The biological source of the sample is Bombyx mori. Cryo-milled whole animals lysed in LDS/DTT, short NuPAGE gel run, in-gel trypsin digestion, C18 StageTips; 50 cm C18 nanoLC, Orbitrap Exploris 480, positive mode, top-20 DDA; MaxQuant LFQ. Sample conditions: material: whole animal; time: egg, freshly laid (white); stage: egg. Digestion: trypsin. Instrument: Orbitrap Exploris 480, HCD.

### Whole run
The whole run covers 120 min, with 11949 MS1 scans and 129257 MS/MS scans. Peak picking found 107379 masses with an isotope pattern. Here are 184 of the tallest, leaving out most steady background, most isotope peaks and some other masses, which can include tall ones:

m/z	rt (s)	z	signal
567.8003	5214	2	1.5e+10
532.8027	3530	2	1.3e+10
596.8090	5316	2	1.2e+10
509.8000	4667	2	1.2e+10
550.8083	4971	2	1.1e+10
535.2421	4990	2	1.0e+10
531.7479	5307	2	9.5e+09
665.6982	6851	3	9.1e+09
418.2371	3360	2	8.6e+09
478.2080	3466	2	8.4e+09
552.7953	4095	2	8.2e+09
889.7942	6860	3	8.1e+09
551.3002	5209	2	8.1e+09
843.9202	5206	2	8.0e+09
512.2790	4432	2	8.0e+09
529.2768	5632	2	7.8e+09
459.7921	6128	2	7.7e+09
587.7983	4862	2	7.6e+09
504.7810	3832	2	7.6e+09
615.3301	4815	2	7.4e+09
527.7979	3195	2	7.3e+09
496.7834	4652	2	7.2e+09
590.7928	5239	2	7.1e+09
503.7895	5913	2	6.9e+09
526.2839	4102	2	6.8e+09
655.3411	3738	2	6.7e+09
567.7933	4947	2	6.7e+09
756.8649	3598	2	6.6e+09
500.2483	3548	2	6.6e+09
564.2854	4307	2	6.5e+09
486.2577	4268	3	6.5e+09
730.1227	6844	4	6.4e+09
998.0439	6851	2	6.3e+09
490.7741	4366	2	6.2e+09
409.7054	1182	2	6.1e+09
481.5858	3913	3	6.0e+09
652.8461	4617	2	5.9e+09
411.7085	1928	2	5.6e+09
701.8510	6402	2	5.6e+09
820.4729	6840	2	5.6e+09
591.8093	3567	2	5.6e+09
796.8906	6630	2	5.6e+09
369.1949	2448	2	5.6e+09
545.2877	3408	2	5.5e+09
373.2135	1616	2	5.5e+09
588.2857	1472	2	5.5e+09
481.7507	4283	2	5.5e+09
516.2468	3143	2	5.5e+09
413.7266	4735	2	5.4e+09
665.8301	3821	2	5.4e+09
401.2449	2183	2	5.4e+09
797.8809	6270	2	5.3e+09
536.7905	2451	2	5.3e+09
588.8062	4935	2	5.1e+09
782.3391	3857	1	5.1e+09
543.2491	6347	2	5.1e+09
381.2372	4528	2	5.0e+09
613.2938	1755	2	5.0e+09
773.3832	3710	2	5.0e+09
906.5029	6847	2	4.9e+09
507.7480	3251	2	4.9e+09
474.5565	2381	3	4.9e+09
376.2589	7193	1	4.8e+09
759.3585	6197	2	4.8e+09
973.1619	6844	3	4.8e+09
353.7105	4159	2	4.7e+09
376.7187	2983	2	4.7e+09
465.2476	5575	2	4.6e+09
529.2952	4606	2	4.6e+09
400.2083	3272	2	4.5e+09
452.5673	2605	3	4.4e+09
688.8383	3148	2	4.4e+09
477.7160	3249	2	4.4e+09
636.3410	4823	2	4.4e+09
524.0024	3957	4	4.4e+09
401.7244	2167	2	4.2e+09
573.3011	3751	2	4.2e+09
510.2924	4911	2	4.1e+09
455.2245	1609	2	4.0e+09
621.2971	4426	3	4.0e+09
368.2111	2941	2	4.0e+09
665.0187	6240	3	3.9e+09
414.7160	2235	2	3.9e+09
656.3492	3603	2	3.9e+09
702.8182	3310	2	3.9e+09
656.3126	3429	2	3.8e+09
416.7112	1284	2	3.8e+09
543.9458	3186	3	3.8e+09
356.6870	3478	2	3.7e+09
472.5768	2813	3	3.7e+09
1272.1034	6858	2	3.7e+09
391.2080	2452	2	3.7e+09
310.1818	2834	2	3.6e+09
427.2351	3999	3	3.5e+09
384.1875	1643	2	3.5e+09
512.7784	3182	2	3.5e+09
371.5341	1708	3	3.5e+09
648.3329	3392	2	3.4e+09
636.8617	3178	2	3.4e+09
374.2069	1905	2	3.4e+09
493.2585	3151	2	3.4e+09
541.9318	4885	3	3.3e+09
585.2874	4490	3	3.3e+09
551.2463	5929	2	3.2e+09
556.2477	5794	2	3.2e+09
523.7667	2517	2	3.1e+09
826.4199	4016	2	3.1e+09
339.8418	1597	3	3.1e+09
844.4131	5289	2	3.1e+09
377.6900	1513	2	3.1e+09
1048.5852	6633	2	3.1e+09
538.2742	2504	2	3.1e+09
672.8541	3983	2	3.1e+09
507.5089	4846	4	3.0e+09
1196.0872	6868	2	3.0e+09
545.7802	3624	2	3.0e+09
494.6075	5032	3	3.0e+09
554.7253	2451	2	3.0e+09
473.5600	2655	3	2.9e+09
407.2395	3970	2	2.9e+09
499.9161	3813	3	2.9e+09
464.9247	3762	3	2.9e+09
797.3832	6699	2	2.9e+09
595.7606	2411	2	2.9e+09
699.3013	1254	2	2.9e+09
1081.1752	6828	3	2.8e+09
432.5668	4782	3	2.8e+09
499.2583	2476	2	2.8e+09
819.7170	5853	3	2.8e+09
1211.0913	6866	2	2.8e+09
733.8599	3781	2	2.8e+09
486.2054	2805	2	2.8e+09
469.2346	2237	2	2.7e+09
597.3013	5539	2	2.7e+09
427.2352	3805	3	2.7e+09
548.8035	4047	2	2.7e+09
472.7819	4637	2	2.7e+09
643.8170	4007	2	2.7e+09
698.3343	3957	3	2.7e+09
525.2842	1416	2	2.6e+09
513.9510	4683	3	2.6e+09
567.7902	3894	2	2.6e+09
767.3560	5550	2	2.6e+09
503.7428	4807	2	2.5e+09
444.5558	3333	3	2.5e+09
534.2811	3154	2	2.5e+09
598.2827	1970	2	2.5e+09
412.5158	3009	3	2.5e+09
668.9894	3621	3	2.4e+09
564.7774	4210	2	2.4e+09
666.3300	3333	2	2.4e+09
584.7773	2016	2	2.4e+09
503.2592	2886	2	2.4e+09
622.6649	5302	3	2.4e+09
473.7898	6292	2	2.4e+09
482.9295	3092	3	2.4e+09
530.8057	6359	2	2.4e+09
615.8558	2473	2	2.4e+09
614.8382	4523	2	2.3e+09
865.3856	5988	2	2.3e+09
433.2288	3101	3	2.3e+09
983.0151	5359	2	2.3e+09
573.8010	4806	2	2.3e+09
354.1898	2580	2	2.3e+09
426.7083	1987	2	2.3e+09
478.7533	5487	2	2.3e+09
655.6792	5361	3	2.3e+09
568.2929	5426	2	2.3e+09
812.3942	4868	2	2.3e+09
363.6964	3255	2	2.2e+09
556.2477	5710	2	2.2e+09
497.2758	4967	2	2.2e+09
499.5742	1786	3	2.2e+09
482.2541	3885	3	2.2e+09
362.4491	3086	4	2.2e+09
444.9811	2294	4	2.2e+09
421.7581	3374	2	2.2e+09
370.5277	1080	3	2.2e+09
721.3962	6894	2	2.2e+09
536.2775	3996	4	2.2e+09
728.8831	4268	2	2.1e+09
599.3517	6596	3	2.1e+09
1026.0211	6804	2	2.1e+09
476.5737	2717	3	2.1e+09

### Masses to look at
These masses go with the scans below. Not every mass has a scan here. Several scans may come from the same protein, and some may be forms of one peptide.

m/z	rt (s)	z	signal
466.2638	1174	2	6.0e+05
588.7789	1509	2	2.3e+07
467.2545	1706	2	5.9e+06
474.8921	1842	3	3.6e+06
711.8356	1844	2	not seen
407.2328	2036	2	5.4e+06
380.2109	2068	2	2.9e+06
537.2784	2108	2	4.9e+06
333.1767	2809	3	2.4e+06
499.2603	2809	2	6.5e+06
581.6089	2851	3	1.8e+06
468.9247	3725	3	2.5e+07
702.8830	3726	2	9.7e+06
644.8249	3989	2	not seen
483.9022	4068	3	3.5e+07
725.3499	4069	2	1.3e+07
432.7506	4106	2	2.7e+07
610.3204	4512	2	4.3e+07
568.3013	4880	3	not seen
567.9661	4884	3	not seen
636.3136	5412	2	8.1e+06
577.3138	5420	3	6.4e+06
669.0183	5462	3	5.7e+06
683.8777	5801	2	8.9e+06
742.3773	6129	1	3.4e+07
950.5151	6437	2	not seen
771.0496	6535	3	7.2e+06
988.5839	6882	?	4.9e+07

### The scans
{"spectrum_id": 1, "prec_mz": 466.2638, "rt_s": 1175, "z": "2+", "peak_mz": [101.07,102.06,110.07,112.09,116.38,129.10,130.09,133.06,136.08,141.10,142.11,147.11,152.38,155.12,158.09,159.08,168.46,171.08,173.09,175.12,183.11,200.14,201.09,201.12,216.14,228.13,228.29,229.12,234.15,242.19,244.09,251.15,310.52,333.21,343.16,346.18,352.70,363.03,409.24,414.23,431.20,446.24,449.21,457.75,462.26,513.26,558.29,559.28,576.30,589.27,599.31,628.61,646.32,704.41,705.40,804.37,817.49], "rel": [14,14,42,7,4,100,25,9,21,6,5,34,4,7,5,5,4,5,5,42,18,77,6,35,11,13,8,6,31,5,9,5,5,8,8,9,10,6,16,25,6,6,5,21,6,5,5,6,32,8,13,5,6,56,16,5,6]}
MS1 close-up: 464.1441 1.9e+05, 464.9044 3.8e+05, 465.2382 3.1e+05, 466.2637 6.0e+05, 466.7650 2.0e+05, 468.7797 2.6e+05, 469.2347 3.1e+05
Peaks accounted for:
- 102.06: Imm-E
- 129.10: y1-H2O
- 130.09: y1-NH3
- 147.11: y1
- 200.14: a2
- 201.12: internal EV-CO
- 216.14: y2-H2O
- 228.13: b2
- 229.12: internal EV
- 234.15: y2
- 242.19: internal LK
- 244.09: internal NE
- 333.21: y3
- 343.16: internal NEV
- 352.70: y6(2+)
- 409.24: y7(2+)
- 457.75: prec-NH3(2+)
- 462.26: y4
- 558.29: y5-H2O
- 559.28: y5-NH3
- 576.30: y5
- 599.31: b5
- 817.49: y7
Best candidate: NLKNEVSK (0.99)
Source protein: Coatomer subunit alpha (100379186, A0A8R2M7A2)

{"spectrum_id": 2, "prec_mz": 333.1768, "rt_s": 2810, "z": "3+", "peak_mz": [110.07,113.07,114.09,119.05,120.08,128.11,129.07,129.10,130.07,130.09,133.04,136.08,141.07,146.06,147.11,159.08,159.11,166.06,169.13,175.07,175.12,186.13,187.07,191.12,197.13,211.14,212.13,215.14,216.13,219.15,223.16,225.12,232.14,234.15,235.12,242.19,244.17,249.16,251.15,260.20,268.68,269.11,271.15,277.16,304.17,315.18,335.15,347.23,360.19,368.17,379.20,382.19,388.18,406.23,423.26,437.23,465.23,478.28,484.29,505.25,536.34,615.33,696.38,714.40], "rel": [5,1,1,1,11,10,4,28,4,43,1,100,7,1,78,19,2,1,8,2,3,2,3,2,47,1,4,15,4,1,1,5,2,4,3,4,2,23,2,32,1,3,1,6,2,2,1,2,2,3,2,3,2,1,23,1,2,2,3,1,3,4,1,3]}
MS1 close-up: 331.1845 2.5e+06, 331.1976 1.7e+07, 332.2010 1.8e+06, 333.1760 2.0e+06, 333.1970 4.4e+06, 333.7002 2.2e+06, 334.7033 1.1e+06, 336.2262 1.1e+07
Peaks accounted for:
- 110.07: Imm-H
- 129.10: y1-H2O
- 130.09: y1-NH3
- 147.11: y1
- 159.08: a2
- 187.07: b2
- 216.13: y2-H2O
- 234.15: y2
- 271.15: y7(3+)
- 347.23: y3
- 368.17: internal VMH
- 382.19: internal MHL
- 406.23: y7(2+)
- 465.23: internal PVMH
- 484.29: y4
- 615.33: y5
- 696.38: y6-H2O
- 714.40: y6
Best candidate: DAPVMHLSK (0.98)
Source protein: Coatomer subunit alpha (100379186, A0A8R2M7A2)

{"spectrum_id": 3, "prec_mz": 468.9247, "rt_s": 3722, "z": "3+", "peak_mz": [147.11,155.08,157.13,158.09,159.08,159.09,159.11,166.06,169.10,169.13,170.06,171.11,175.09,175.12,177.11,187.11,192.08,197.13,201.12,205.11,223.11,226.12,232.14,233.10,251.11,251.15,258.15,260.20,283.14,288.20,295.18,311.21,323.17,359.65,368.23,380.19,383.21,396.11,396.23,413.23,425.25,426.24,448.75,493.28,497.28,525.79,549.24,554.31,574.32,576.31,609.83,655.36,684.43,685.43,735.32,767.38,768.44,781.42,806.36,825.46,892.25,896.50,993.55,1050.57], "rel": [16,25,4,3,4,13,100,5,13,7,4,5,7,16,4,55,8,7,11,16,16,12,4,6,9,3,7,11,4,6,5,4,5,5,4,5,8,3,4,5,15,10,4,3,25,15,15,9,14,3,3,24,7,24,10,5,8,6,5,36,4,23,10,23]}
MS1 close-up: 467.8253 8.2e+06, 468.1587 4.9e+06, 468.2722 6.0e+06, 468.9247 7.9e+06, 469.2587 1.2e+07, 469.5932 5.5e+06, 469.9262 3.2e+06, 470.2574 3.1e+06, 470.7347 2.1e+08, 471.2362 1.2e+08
Peaks accounted for:
- 155.08: internal PG
- 158.09: y1-NH3
- 159.11: a2
- 169.10: b2-H2O
- 171.11: internal VA
- 175.12: y1
- 187.11: b2
- 226.12: internal APG
- 251.15: internal HL
- 258.15: b3
- 283.14: internal GPAG
- 288.20: y2
- 323.17: internal APGP
- 380.19: internal EHL
- 383.21: y11(3+)
- 413.23: y7(2+)
- 448.75: y8(2+)
- 493.28: internal PGPAGL
- 497.28: y9(2+)
- 525.79: y10(2+)
- 554.31: y4
- 574.32: y11(2+)
- 609.83: y12(2+)
- 655.36: y5
- 768.44: y6
- 825.46: y7
- 896.50: y8
- 993.55: y9
- 1050.57: y10
Best candidate: SVAPGPAGLTEHLR (0.99)
Source protein: Coatomer subunit alpha (100379186, A0A8R2M7A2)

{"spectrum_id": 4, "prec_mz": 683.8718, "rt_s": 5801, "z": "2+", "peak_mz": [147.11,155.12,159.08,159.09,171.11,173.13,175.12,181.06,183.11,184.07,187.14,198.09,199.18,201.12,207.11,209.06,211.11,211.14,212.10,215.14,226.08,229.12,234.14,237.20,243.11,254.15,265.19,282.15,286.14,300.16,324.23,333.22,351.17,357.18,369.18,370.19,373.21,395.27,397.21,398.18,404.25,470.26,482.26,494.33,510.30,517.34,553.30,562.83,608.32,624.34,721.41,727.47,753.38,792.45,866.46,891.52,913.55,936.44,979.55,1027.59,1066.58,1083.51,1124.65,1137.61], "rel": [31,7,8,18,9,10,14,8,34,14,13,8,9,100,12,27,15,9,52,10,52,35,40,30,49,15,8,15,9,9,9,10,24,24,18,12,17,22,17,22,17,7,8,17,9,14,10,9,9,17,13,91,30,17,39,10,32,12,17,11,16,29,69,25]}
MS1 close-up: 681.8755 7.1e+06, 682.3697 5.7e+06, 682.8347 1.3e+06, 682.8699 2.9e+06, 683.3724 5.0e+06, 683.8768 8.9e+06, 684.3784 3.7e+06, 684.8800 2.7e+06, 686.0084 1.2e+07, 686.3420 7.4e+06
Peaks accounted for:
- 147.11: y1
- 159.09: Imm-W
- 226.08: b2-NH3
- 234.14: y2
- 243.11: b2
- 324.23: internal PLL
- 333.22: y3
- 395.27: internal PLLA
- 398.18: internal PNW
- 404.25: y4
- 494.33: internal PLLAV
- 517.34: y5
- 562.83: y10(2+)
- 608.32: internal PNWPL
- 721.41: internal PNWPLL
- 727.47: y7
- 913.55: y8
- 1027.59: y9
- 1124.65: y10
Best candidate: NQPNWPLLAVSK (0.90)
Source protein: Coatomer subunit alpha (100379186, A0A8R2M7A2)
Probable co-eluting peptide: EVASLIENLYSK [z=2] - b2 229.12, y3 397.21, y4 510.30, y5 624.34, y6 753.38, y7 866.46, y8 979.55, y9 1066.58, y10 1137.61

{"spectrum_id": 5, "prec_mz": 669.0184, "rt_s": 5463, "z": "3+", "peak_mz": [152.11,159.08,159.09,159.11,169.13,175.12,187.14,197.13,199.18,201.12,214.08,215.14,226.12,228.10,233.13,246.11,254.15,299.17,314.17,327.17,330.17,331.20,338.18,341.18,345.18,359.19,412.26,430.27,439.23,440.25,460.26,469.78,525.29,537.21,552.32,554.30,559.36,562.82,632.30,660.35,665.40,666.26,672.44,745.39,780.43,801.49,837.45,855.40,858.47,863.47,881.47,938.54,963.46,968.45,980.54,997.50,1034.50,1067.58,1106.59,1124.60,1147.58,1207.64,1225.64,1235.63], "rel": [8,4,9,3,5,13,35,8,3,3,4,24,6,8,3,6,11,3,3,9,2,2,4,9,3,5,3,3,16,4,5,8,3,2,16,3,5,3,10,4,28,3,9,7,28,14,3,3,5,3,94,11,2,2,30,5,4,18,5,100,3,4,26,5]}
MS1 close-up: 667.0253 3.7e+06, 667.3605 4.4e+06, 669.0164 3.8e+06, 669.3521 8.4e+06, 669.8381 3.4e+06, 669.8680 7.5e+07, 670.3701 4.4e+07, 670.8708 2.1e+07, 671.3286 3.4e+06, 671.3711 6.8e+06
Peaks accounted for:
- 175.12: y1
- 226.12: b2-H2O
- 327.17: b3-H2O
- 345.18: b3
- 460.26: y4
- 632.30: y6
- 745.39: y7
- 858.47: y8
- 881.47: y17(2+)
- 963.46: b9
- 1034.50: b10
- 1147.58: b11
Best candidate: KDTSAQFQGALLLGDVGER (0.99)
Source protein: Coatomer subunit alpha (100379186, A0A8R2M7A2)
Probable co-eluting peptide: LTGSVTDLITYR [z=2] - b2 215.14, y2 338.18, b4 359.19, y3 439.23, y4 552.32, y5 665.40, y6 780.43, y8 980.54, y9 1067.58, y10 1124.60, y11 1225.64

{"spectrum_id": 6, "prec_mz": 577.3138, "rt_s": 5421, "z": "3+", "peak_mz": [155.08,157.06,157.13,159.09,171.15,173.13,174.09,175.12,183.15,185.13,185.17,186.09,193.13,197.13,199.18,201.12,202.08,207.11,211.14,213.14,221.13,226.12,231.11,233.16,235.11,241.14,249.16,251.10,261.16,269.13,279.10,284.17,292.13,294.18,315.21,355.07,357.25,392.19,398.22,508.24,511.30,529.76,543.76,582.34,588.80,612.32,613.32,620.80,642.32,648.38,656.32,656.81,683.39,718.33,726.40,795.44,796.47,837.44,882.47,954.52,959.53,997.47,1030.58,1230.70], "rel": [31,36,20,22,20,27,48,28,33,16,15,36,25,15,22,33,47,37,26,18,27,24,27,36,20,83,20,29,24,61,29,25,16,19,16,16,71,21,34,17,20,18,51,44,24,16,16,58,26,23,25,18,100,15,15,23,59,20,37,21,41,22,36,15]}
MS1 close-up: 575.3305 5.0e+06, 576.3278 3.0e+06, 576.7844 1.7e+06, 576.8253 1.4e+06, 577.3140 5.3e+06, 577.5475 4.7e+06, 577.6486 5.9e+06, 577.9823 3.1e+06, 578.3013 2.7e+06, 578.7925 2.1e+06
Peaks accounted for:
- 174.09: a2
- 202.08: b2
- 231.11: a3
- 284.17: y2
- 398.22: y3
- 511.30: y4
- 582.34: y5
- 683.39: y6
- 796.47: y7
- 959.53: y8
- 1030.58: y9
- 1230.70: y11
Best candidate: NSGQLSLAYLTAINHK (0.99)
Source protein: Coatomer subunit alpha (100379186, A0A8R2M7A2)

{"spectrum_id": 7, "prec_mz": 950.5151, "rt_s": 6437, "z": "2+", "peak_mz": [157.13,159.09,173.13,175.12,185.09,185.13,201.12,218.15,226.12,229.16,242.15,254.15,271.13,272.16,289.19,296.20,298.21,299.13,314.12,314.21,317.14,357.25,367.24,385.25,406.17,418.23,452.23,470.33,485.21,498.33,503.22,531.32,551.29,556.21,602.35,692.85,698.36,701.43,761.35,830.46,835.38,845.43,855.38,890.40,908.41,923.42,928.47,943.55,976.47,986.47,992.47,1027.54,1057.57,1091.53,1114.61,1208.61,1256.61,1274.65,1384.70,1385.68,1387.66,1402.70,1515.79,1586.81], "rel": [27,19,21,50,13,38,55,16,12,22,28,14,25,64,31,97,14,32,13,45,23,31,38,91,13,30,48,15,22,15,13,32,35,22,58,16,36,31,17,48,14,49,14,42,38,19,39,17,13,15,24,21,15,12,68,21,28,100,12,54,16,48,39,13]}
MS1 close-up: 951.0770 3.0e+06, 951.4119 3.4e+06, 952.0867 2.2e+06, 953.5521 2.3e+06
Peaks accounted for:
- 157.13: internal LA-CO
- 173.13: a2
- 185.13: internal LA
- 201.12: b2
- 218.15: y2
- 242.15: internal LQ
- 272.16: y3-NH3
- 296.20: b3-H2O
- 298.21: internal LAL
- 314.21: b3
- 357.25: a4
- 367.24: b4-H2O
- 385.25: b4
- 418.23: y4
- 470.33: a5
- 498.33: b5
- 531.32: y5
- 602.35: y6
- 692.85: y13-H2O(2+)
- 701.43: y7
- 830.46: y8
- 943.55: y9
- 1114.61: y11
- 1274.65: y12
- 1384.70: y13-H2O
- 1385.68: y13-NH3
- 1402.70: y13
- 1515.79: y14
- 1586.81: y15
Best candidate: LSLALQC(cam)GNIEVALEAAK (0.99)
Source protein: Coatomer subunit alpha (100379186, A0A8R2M7A2)

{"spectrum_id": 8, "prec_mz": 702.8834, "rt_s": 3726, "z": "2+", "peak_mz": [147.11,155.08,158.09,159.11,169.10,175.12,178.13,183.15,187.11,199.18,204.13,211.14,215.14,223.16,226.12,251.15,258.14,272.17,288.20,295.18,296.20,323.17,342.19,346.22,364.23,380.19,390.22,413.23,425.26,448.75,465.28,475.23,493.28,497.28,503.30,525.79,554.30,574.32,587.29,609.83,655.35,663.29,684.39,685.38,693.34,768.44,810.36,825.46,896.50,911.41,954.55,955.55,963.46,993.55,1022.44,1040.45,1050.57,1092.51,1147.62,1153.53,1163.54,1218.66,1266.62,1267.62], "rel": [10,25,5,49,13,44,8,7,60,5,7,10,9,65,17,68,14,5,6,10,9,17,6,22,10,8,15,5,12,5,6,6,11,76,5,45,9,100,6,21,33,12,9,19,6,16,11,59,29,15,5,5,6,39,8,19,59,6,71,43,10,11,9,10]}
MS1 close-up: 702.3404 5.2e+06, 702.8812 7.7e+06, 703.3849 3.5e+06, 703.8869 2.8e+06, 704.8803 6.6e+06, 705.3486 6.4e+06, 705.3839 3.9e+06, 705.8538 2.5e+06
The same neutral mass as scan 3, at another charge and at about the same time. Shared peaks include scan 3's y8, y8(2+), y9, y9(2+), y10, y10(2+), y11(2+) and y12(2+).
Peaks accounted for:
- 155.08: internal PG
- 158.09: y1-NH3
- 159.11: a2
- 169.10: b2-H2O
- 175.12: y1
- 187.11: b2
- 215.14: internal LT
- 223.16: internal HL-CO
- 226.12: internal APG
- 251.15: internal HL
- 258.14: b3
- 288.20: y2
- 323.17: internal APGP
- 380.19: internal EHL
- 413.23: y7(2+)
- 425.26: y3
- 448.75: y8(2+)
- 493.28: internal PGPAGL
- 497.28: y9(2+)
- 525.79: y10(2+)
- 554.30: y4
- 574.32: y11(2+)
- 609.83: y12(2+)
- 655.35: y5
- 768.44: y6
- 825.46: y7
- 896.50: y8
- 993.55: y9
- 1050.57: y10
- 1147.62: y11
- 1218.66: y12
Best candidate: SVAPGPAGLTEHLR (0.99)
Source protein: Coatomer subunit alpha (100379186, A0A8R2M7A2)

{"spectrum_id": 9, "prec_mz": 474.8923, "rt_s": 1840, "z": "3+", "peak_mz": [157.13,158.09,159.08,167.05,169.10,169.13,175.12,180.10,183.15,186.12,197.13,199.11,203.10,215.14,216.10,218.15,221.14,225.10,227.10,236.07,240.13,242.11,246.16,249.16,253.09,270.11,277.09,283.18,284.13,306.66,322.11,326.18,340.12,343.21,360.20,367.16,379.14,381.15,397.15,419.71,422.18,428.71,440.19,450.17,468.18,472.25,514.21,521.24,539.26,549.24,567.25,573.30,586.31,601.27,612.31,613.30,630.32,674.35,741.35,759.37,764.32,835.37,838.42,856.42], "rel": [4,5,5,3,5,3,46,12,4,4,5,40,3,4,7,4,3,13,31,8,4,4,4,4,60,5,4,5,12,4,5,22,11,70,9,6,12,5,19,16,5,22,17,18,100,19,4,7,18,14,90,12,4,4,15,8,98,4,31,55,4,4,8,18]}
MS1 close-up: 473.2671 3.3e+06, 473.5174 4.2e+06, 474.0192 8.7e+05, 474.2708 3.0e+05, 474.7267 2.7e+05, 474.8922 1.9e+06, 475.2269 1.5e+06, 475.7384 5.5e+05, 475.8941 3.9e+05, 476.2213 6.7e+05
Peaks accounted for:
- 158.09: y1-NH3
- 159.08: internal GT
- 169.10: internal PA
- 169.13: internal VP-CO
- 175.12: y1
- 197.13: internal VP
- 199.11: internal PE-CO
- 216.10: internal SGA
- 225.10: a2
- 227.10: internal PE
- 246.16: y2
- 253.09: b2
- 284.13: b6(2+)
- 306.66: y6-H2O(2+)
- 322.11: b3-H2O
- 326.18: y3-NH3
- 340.12: b3
- 343.21: y3
- 379.14: b4-H2O
- 397.15: b4
- 419.71: y8-H2O(2+)
- 428.71: y8(2+)
- 440.19: a5
- 450.17: b5-H2O
- 468.18: b5
- 472.25: y4
- 514.21: internal PEGTE
- 539.26: a6
- 549.24: b6-H2O
- 567.25: b6
- 573.30: y5
- 612.31: y6-H2O
- 630.32: y6
- 741.35: y7-H2O
- 759.37: y7
- 856.42: y8
Best candidate: DHSGAVPEGTEPAR (0.99)
Source protein: Coatomer subunit alpha (100379186, A0A8R2M7A2)

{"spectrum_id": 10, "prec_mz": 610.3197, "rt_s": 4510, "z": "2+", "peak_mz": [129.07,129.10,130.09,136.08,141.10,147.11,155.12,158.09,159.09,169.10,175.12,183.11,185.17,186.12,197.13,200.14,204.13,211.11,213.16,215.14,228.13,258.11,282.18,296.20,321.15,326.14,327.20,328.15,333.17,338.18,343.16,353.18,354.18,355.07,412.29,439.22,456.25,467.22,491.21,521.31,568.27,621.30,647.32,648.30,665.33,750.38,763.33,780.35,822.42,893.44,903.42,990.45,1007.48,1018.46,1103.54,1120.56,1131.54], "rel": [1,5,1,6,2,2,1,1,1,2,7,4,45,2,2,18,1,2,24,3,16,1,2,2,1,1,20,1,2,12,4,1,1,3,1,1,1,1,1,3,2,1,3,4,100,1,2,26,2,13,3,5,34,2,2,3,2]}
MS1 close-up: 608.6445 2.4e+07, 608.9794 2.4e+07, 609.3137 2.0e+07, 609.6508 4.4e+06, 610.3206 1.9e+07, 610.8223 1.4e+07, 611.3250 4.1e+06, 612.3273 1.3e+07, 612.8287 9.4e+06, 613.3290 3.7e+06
Peaks accounted for:
- 136.08: Imm-Y
- 158.09: y1-NH3
- 175.12: y1
- 185.17: a2
- 200.14: internal LN-CO
- 213.16: b2
- 228.13: internal LN
- 321.15: y2-NH3
- 327.20: b3
- 328.15: internal PTE
- 338.18: y2
- 343.16: internal NID
- 456.25: internal LNID
- 467.22: y3
- 491.21: internal PTEY
- 568.27: y4
- 647.32: y5-H2O
- 648.30: y5-NH3
- 665.33: y5
- 763.33: y6-NH3
- 780.35: y6
- 893.44: y7
- 990.45: y8-NH3
- 1007.48: y8
- 1103.54: y9-NH3
- 1120.56: y9
Best candidate: VLNIDPTEYR (0.99)
Source protein: Coatomer subunit alpha (100379186, A0A8R2M7A2)

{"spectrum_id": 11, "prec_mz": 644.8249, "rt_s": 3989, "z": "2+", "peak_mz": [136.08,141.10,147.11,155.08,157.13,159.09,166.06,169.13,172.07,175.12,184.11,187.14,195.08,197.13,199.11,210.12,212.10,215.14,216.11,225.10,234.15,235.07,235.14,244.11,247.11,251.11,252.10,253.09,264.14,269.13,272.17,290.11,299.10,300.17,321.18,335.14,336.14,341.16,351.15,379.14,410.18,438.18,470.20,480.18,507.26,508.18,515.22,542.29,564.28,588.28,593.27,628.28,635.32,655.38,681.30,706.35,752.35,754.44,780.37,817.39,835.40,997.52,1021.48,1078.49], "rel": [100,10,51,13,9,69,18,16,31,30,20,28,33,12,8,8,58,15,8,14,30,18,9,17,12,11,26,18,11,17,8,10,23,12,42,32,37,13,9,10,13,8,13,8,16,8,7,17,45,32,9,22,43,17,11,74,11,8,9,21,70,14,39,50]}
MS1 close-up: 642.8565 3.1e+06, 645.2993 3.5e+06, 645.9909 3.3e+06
Peaks accounted for:
- 136.08: Imm-Y
- 175.12: y1
- 264.14: a2
- 542.29: y4
- 655.38: y5
- 754.44: y6
- 997.52: y8
Best candidate: QYDQVLHMVR (0.90)
Source protein: Coatomer subunit alpha (100379186, A0A8R2M7A2)

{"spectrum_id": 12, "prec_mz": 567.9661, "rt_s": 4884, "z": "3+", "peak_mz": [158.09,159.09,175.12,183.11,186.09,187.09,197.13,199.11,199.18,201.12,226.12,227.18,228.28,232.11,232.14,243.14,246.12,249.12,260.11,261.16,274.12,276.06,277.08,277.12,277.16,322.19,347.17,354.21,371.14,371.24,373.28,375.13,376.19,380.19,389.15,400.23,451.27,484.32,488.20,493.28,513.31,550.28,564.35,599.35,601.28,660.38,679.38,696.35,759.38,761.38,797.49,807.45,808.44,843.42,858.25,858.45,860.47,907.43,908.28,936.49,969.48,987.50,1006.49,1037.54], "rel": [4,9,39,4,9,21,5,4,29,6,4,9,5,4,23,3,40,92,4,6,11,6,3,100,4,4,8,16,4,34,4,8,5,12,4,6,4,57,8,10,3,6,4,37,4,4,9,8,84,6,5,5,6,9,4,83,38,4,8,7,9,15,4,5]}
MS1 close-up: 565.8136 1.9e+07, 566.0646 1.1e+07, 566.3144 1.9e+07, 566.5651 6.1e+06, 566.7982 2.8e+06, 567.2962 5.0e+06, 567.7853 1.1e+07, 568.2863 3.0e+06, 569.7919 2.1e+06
Peaks accounted for:
- 158.09: y1-NH3
- 175.12: y1
- 380.19: b3
- 451.27: y3
- 493.28: b4
- 564.35: y4
- 679.38: y5
- 1006.49: b9-NH3
Best candidate: HELIISNSEDLYIR (0.55)
Source protein: Coatomer subunit alpha (100379186, A0A8R2M7A2), if the peptide is right
Probable co-eluting peptide: FEVC(cam)DLPVR [z=2] - b2 277.12, y3 371.24, b3 376.19, y4 484.32, y5 599.35, y6 759.38, y7 858.45, y8 987.50

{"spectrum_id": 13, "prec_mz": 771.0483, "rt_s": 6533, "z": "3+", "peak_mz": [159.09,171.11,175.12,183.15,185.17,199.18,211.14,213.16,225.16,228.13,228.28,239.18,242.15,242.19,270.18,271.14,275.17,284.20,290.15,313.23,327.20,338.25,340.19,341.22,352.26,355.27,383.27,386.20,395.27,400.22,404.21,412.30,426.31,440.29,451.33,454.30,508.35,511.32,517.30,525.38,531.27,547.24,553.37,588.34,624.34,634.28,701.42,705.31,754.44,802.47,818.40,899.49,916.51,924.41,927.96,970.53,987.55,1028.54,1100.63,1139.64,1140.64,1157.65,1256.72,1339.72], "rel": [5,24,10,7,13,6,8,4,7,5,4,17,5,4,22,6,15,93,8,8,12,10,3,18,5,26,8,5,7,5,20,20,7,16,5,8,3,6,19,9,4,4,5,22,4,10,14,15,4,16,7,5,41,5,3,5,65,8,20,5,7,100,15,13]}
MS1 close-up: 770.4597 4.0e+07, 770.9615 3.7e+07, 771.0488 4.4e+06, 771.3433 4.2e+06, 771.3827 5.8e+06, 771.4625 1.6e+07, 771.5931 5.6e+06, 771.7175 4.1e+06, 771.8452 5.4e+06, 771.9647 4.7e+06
Peaks accounted for:
- 159.09: Imm-W
- 175.12: y1
- 271.14: b3
- 290.15: y2
- 547.24: y5
- 634.28: y6
- 705.31: y7
- 818.40: y8
- 927.96: y17(2+)
- 1028.54: y10
- 1339.72: y13
Best candidate: GVNWAC(cam)FHPTLPLIASAADDR (0.90)
Source protein: Coatomer subunit alpha (100379186, A0A8R2M7A2)
Probable co-eluting peptide: LGLVGLANTLAIEGAK [z=2] - b2 171.11, y3 275.17, b3 284.20, b4 383.27, y4 404.21, b5 440.29, y5 517.30, b6 553.37, y6 588.34, y7 701.42, y8 802.47, y9 916.51, y10 987.55, y11 1100.63, y12 1157.65, y13 1256.72

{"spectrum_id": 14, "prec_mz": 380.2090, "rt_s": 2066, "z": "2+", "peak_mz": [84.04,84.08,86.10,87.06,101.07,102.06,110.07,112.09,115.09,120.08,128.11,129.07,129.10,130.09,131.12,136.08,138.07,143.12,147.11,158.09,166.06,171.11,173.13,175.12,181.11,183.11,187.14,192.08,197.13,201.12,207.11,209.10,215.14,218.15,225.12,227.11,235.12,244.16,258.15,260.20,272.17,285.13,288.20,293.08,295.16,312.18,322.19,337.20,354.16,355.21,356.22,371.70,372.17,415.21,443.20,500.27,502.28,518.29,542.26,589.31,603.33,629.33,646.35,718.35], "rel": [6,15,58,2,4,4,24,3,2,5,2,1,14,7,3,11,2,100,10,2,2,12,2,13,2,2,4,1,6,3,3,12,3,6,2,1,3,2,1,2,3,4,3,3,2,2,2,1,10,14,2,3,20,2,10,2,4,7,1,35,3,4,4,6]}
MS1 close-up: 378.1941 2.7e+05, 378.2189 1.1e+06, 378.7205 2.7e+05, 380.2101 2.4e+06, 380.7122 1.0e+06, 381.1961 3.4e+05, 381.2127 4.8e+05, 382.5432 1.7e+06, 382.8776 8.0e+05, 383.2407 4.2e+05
Peaks accounted for:
- 84.08: Imm-K-NH3
- 86.10: Imm-L/I
- 110.07: Imm-H
- 120.08: Imm-F
- 129.10: y1-H2O
- 130.09: y1-NH3
- 143.12: a2
- 147.11: y1
- 171.11: b2
- 181.11: internal HA-CO
- 201.12: y2-NH3
- 209.10: internal HA
- 218.15: y2
- 258.15: b3
- 285.13: internal FH
- 295.16: y5(2+)
- 337.20: y3-H2O
- 354.16: internal SFH-H2O
- 355.21: y3
- 372.17: internal SFH
- 443.20: internal SFHA
- 502.28: y4
- 589.31: y5
Best candidate: GISFHAK (0.90)
Source protein: Coatomer subunit alpha (100379186, A0A8R2M7A2)

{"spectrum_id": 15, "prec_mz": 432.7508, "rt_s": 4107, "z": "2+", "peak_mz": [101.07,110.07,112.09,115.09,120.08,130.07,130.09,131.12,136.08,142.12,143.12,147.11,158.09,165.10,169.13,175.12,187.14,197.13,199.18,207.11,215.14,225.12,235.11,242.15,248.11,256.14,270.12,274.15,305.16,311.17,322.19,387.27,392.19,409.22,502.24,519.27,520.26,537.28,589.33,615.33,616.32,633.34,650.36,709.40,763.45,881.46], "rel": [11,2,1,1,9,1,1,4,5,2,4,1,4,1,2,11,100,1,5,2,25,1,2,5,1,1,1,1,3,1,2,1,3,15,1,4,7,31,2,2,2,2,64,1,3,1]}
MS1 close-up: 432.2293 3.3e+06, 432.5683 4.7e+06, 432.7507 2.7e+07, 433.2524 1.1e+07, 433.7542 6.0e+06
Peaks accounted for:
- 101.07: Imm-Q
- 112.09: Imm-R-NH3
- 120.08: Imm-F
- 158.09: y1-NH3
- 175.12: y1
- 187.14: a2
- 197.13: b2-H2O
- 207.11: internal SF-CO
- 215.14: b2
- 235.11: internal SF
- 242.15: internal LQ
- 305.16: y2-NH3
- 322.19: y2
- 392.19: y3-NH3
- 409.22: y3
- 519.27: y4-H2O
- 520.26: y4-NH3
- 537.28: y4
- 633.34: y5-NH3
- 650.36: y5
- 763.45: y6
Best candidate: TLLQSFR (0.99)
Source protein: Coatomer subunit alpha (100379186, A0A8R2M7A2)

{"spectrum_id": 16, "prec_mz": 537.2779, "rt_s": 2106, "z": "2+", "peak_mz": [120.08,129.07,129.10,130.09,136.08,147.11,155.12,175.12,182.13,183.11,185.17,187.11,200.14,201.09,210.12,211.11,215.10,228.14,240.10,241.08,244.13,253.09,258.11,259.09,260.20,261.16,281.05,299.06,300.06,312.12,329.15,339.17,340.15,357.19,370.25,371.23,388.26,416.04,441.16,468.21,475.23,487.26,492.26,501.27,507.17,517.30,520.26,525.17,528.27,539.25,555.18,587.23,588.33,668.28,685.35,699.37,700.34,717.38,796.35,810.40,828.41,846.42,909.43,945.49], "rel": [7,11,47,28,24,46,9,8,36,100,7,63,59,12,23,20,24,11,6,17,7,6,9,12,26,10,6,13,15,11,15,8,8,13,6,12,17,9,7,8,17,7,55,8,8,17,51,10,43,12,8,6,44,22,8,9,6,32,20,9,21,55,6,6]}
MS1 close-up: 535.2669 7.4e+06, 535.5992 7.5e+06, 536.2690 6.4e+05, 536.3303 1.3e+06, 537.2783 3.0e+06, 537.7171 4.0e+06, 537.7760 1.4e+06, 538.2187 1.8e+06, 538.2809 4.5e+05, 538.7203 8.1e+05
Peaks accounted for:
- 129.10: y1-H2O
- 130.09: y1-NH3
- 147.11: y1
- 200.14: a2
- 201.09: internal EA
- 210.12: b2-H2O
- 211.11: b2-NH3
- 228.14: b2
- 240.10: internal EQ-H2O
- 241.08: internal EE-H2O
- 258.11: internal EQ
- 259.09: internal EE
- 260.20: y2
- 329.15: internal AEQ
- 339.17: b3-H2O
- 340.15: b3-NH3
- 370.25: y3-H2O
- 371.23: y3-NH3
- 388.26: y3
- 468.21: b4-H2O
- 517.30: y4
- 528.27: prec-H2O(2+)
- 539.25: b5-H2O
- 588.33: y5
- 668.28: b6-H2O
- 699.37: y6-H2O
- 717.38: y6
- 796.35: b7-H2O
- 828.41: y7-H2O
- 846.42: y7
- 909.43: b8-H2O
- 945.49: y8
Best candidate: QVEEAEQLK (0.99)
Source protein: Coatomer subunit alpha (100379186, A0A8R2M7A2)

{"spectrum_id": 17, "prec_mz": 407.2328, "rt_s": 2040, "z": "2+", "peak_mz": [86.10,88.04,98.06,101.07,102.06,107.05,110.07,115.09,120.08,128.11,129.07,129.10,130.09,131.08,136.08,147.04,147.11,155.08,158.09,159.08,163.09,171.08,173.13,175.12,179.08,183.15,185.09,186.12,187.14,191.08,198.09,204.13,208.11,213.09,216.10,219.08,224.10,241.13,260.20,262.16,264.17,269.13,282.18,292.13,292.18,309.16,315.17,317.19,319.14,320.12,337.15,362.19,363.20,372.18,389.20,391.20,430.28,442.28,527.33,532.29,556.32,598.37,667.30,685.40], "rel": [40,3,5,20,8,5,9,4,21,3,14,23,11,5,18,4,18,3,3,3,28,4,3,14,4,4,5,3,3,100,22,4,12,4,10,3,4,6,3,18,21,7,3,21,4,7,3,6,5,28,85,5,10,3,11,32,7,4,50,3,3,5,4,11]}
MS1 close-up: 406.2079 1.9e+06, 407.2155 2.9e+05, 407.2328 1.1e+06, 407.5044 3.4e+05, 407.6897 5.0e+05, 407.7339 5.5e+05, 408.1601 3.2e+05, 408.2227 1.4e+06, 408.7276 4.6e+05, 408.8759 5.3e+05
Peaks accounted for:
- 86.10: Imm-L/I
- 101.07: a2
- 129.07: b2
- 158.09: y1-NH3
- 175.12: y1
- 198.09: b3-H2O
- 216.10: b3
- 264.17: y5(2+)
- 269.13: b4-H2O
- 282.18: internal APL
- 317.19: y3
- 430.28: y4
- 527.33: y5
- 598.37: y6
- 685.40: y7
Best candidate: GASAPLAAR (0.99)
Source protein: Coatomer subunit alpha (100379186, A0A8R2M7A2)

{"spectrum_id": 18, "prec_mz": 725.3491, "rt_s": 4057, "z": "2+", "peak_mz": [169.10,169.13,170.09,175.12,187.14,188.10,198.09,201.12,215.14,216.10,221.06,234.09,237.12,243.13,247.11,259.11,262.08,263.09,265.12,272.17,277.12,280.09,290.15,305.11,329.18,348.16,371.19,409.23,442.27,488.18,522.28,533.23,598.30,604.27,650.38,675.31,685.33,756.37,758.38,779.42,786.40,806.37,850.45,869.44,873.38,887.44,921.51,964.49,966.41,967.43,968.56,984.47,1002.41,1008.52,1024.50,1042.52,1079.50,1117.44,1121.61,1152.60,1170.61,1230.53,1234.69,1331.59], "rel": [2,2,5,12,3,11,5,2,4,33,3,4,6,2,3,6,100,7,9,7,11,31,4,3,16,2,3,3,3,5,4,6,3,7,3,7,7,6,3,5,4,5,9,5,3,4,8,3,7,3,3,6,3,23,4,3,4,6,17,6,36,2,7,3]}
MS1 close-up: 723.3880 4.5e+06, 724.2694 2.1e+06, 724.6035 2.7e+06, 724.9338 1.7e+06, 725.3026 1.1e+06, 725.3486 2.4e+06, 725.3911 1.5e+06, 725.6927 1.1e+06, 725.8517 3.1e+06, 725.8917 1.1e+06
Peaks accounted for:
- 175.12: y1
- 215.14: a2
- 243.13: b2
- 371.19: b3
- 604.27: y10(2+)
- 806.37: y7
- 966.41: y8
- 1079.50: y9
Best candidate: LEQLC(cam)C(cam)ITEGAR (0.90)
Source protein: Coatomer subunit alpha (100379186, A0A8R2M7A2)

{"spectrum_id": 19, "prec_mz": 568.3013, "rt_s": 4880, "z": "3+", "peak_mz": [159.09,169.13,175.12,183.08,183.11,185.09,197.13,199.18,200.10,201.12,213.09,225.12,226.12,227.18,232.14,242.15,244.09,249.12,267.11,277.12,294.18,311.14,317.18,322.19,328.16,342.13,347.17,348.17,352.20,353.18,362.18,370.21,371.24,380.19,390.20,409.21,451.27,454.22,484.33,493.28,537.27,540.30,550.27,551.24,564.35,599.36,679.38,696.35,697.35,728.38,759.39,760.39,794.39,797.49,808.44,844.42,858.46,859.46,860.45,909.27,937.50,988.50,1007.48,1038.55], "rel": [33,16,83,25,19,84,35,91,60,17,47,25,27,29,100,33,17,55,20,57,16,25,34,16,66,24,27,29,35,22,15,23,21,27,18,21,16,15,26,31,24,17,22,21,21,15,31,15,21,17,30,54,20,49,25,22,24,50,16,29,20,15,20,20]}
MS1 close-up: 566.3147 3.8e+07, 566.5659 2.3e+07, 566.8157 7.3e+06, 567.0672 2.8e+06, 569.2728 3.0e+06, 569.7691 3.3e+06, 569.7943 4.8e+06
Peaks accounted for:
- 175.12: y1
- 267.11: b2
- 352.20: a3
- 362.18: b3-H2O
- 380.19: b3
- 451.27: y3
- 493.28: b4
- 564.35: y4
- 679.38: y5
Best candidate: HELIISNSEDLYIR with an M+1 precursor (0.85)
Source protein: Coatomer subunit alpha (100379186, A0A8R2M7A2)

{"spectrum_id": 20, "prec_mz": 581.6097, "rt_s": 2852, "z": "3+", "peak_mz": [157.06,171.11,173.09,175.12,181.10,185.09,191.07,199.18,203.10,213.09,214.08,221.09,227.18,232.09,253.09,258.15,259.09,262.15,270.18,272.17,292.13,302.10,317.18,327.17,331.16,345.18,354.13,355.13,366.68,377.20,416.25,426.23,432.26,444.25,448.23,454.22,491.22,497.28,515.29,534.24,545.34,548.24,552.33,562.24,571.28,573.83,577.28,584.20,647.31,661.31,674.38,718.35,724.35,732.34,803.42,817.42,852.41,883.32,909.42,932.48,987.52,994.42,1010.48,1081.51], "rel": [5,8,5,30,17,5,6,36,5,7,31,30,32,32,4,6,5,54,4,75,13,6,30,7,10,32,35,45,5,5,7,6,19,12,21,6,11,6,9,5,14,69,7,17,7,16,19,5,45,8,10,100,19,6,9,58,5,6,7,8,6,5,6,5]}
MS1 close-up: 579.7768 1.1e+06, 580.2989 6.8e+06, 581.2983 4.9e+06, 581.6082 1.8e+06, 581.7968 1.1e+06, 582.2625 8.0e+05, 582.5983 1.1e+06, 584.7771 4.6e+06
Peaks accounted for:
- 173.09: b2
- 175.12: y1
- 331.16: b6(2+)
- 366.68: b7(2+)
- 377.20: y3
- 448.23: y4
- 534.24: a5
- 562.24: b5
- 577.28: y5
- 661.31: b6
- 724.35: y6
- 732.34: b7
- 852.41: y7
- 909.42: y8
- 1010.48: y9
- 1081.51: y10
Best candidate: TAHDHVATGQFEAAMR with an M+1 precursor (0.90)
Source protein: Coatomer subunit alpha (100379186, A0A8R2M7A2)

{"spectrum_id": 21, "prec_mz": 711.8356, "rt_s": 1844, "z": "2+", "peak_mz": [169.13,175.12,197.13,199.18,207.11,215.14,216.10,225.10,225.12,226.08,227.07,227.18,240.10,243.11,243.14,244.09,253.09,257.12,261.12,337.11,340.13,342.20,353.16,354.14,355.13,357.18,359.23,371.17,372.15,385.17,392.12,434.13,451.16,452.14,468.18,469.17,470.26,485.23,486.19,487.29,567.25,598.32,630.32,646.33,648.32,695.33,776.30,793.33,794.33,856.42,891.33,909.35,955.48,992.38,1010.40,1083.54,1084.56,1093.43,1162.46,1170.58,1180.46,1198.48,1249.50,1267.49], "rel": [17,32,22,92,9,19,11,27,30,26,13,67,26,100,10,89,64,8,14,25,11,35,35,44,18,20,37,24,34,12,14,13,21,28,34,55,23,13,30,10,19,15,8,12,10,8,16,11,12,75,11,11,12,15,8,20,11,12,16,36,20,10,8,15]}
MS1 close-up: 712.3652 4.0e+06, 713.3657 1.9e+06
The same neutral mass as scan 9, at another charge and at about the same time. Recurring here: that scan's b2, b3, b5, b6, y1, y6 and y8.
Peaks accounted for:
- 175.12: y1
- 216.10: internal SGA
- 225.10: a2
- 253.09: b2
- 340.13: b3
- 353.16: internal HSGA
- 385.17: internal PEGT
- 468.18: b5
- 567.25: b6
- 630.32: y6
- 856.42: y8
- 955.48: y9
- 1083.54: y11
- 1170.58: y12
Best candidate: DHSGAVPEGTEPAR (0.90)
Source protein: Coatomer subunit alpha (100379186, A0A8R2M7A2)

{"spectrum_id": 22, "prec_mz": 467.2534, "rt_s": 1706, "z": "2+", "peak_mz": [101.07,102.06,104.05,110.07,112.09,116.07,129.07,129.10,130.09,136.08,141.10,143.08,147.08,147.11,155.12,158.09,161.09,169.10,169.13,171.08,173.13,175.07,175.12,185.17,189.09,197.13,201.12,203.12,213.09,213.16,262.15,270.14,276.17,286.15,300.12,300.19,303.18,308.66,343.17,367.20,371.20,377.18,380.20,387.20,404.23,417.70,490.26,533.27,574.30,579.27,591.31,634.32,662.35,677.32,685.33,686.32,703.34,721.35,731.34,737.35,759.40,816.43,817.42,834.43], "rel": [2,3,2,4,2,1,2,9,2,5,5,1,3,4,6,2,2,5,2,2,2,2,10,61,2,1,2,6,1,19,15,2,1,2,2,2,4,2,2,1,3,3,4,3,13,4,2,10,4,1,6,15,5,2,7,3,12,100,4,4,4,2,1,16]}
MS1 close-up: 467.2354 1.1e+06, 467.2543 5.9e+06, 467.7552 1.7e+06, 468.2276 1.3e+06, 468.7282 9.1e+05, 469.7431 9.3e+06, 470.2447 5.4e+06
Peaks accounted for:
- 101.07: internal GA-CO
- 102.06: Imm-E
- 112.09: Imm-R-NH3
- 129.07: internal GA
- 158.09: y1-NH3
- 161.09: internal ST-CO
- 171.08: internal ST-H2O
- 173.13: internal LS-CO
- 175.12: y1
- 185.17: a2
- 189.09: internal ST
- 201.12: internal LS
- 213.16: b2
- 286.15: y3-NH3
- 300.19: b3
- 303.18: y3
- 308.66: y6-H2O(2+)
- 387.20: y4-NH3
- 404.23: y4
- 533.27: y5
- 634.32: y6
- 703.34: y7-H2O
- 721.35: y7
- 834.43: y8
Best candidate: VLSTETGAR (0.99)
Source protein: Coatomer subunit alpha (100379186, A0A8R2M7A2)

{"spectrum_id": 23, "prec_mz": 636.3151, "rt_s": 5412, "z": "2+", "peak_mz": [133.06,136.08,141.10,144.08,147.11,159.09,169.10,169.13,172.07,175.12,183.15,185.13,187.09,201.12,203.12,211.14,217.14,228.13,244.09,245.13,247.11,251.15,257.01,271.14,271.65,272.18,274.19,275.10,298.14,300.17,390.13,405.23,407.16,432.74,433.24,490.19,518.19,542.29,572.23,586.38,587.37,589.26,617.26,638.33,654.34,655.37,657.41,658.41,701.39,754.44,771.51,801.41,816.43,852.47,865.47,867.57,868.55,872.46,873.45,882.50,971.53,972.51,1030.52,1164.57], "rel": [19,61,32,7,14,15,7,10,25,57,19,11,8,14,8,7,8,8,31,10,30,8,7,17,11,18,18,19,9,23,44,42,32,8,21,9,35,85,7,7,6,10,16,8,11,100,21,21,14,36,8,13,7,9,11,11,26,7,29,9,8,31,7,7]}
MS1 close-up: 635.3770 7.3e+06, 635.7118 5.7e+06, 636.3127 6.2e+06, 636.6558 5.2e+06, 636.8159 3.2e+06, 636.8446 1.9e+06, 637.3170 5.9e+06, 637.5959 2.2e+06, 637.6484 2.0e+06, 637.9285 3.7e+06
Relative to scan 11, the neutral mass is about 17.02 Da lighter. Recurring here: scan 11's y1, y4, y5 and y6.
Peaks accounted for:
- 136.08: Imm-Y
- 175.12: y1
- 228.13: internal QV
- 244.09: internal DQ
- 247.11: a2
- 251.15: internal LH
- 274.19: y2
- 275.10: b2
- 390.13: b3
- 405.23: y3
- 407.16: internal YDQ
- 433.24: y7-NH3(2+)
- 518.19: b4
- 542.29: y4
- 589.26: a5
- 617.26: b5
- 655.37: y5
- 754.44: y6
- 865.47: y7-NH3
- 882.50: y7
Best candidate: (pyro)-QYDQVLHMVR (0.99)
Source protein: Coatomer subunit alpha (100379186, A0A8R2M7A2)

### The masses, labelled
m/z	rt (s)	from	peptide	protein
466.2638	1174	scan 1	NLKNEVSK	Coatomer subunit alpha (A0A8R2M7A2)
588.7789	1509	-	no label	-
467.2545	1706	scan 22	VLSTETGAR	Coatomer subunit alpha (A0A8R2M7A2)
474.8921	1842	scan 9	DHSGAVPEGTEPAR	Coatomer subunit alpha (A0A8R2M7A2)
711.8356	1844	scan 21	DHSGAVPEGTEPAR	Coatomer subunit alpha (A0A8R2M7A2)
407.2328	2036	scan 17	GASAPLAAR	Coatomer subunit alpha (A0A8R2M7A2)
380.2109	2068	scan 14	GISFHAK	Coatomer subunit alpha (A0A8R2M7A2)
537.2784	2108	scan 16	QVEEAEQLK	Coatomer subunit alpha (A0A8R2M7A2)
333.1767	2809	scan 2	DAPVMHLSK	Coatomer subunit alpha (A0A8R2M7A2)
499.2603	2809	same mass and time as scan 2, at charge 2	DAPVMHLSK	Coatomer subunit alpha (A0A8R2M7A2)
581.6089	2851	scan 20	TAHDHVATGQFEAAMR with an M+1 precursor	Coatomer subunit alpha (A0A8R2M7A2)
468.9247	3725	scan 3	SVAPGPAGLTEHLR	Coatomer subunit alpha (A0A8R2M7A2)
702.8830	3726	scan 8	SVAPGPAGLTEHLR	Coatomer subunit alpha (A0A8R2M7A2)
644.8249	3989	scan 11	QYDQVLHMVR	Coatomer subunit alpha (A0A8R2M7A2)
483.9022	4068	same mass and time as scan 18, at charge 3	LEQLC(cam)C(cam)ITEGAR	Coatomer subunit alpha (A0A8R2M7A2)
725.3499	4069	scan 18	LEQLC(cam)C(cam)ITEGAR	Coatomer subunit alpha (A0A8R2M7A2)
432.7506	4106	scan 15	TLLQSFR	Coatomer subunit alpha (A0A8R2M7A2)
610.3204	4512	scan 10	VLNIDPTEYR	Coatomer subunit alpha (A0A8R2M7A2)
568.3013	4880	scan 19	HELIISNSEDLYIR with an M+1 precursor	Coatomer subunit alpha (A0A8R2M7A2)
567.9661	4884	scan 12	HELIISNSEDLYIR (uncertain)	Coatomer subunit alpha (A0A8R2M7A2), if the peptide is right
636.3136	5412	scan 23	(pyro)-QYDQVLHMVR	Coatomer subunit alpha (A0A8R2M7A2)
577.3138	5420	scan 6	NSGQLSLAYLTAINHK	Coatomer subunit alpha (A0A8R2M7A2)
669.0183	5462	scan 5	KDTSAQFQGALLLGDVGER	Coatomer subunit alpha (A0A8R2M7A2)
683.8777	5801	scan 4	NQPNWPLLAVSK	Coatomer subunit alpha (A0A8R2M7A2)
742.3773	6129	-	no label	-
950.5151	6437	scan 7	LSLALQC(cam)GNIEVALEAAK	Coatomer subunit alpha (A0A8R2M7A2)
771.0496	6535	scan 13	GVNWAC(cam)FHPTLPLIASAADDR	Coatomer subunit alpha (A0A8R2M7A2)
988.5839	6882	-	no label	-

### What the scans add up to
- Scans 1, 2, 3, 4, 5, 6, 7, 8, 9, 10, 11, 13, 14, 15, 16, 17, 18, 19, 20, 21, 22 and 23: 19 peptides of Coatomer subunit alpha (100379186, A0A8R2M7A2). These scans cover residues 14-20, 171-184, 214-234, 268-281, 289-295, 358-366, 405-418, 445-452, 524-535, 582-590, 602-611, 620-629, 662-679, 740-758, 764-788, 817-828, 925-933 and 936-951 of its 1235 residues. Scan 12 may belong here too.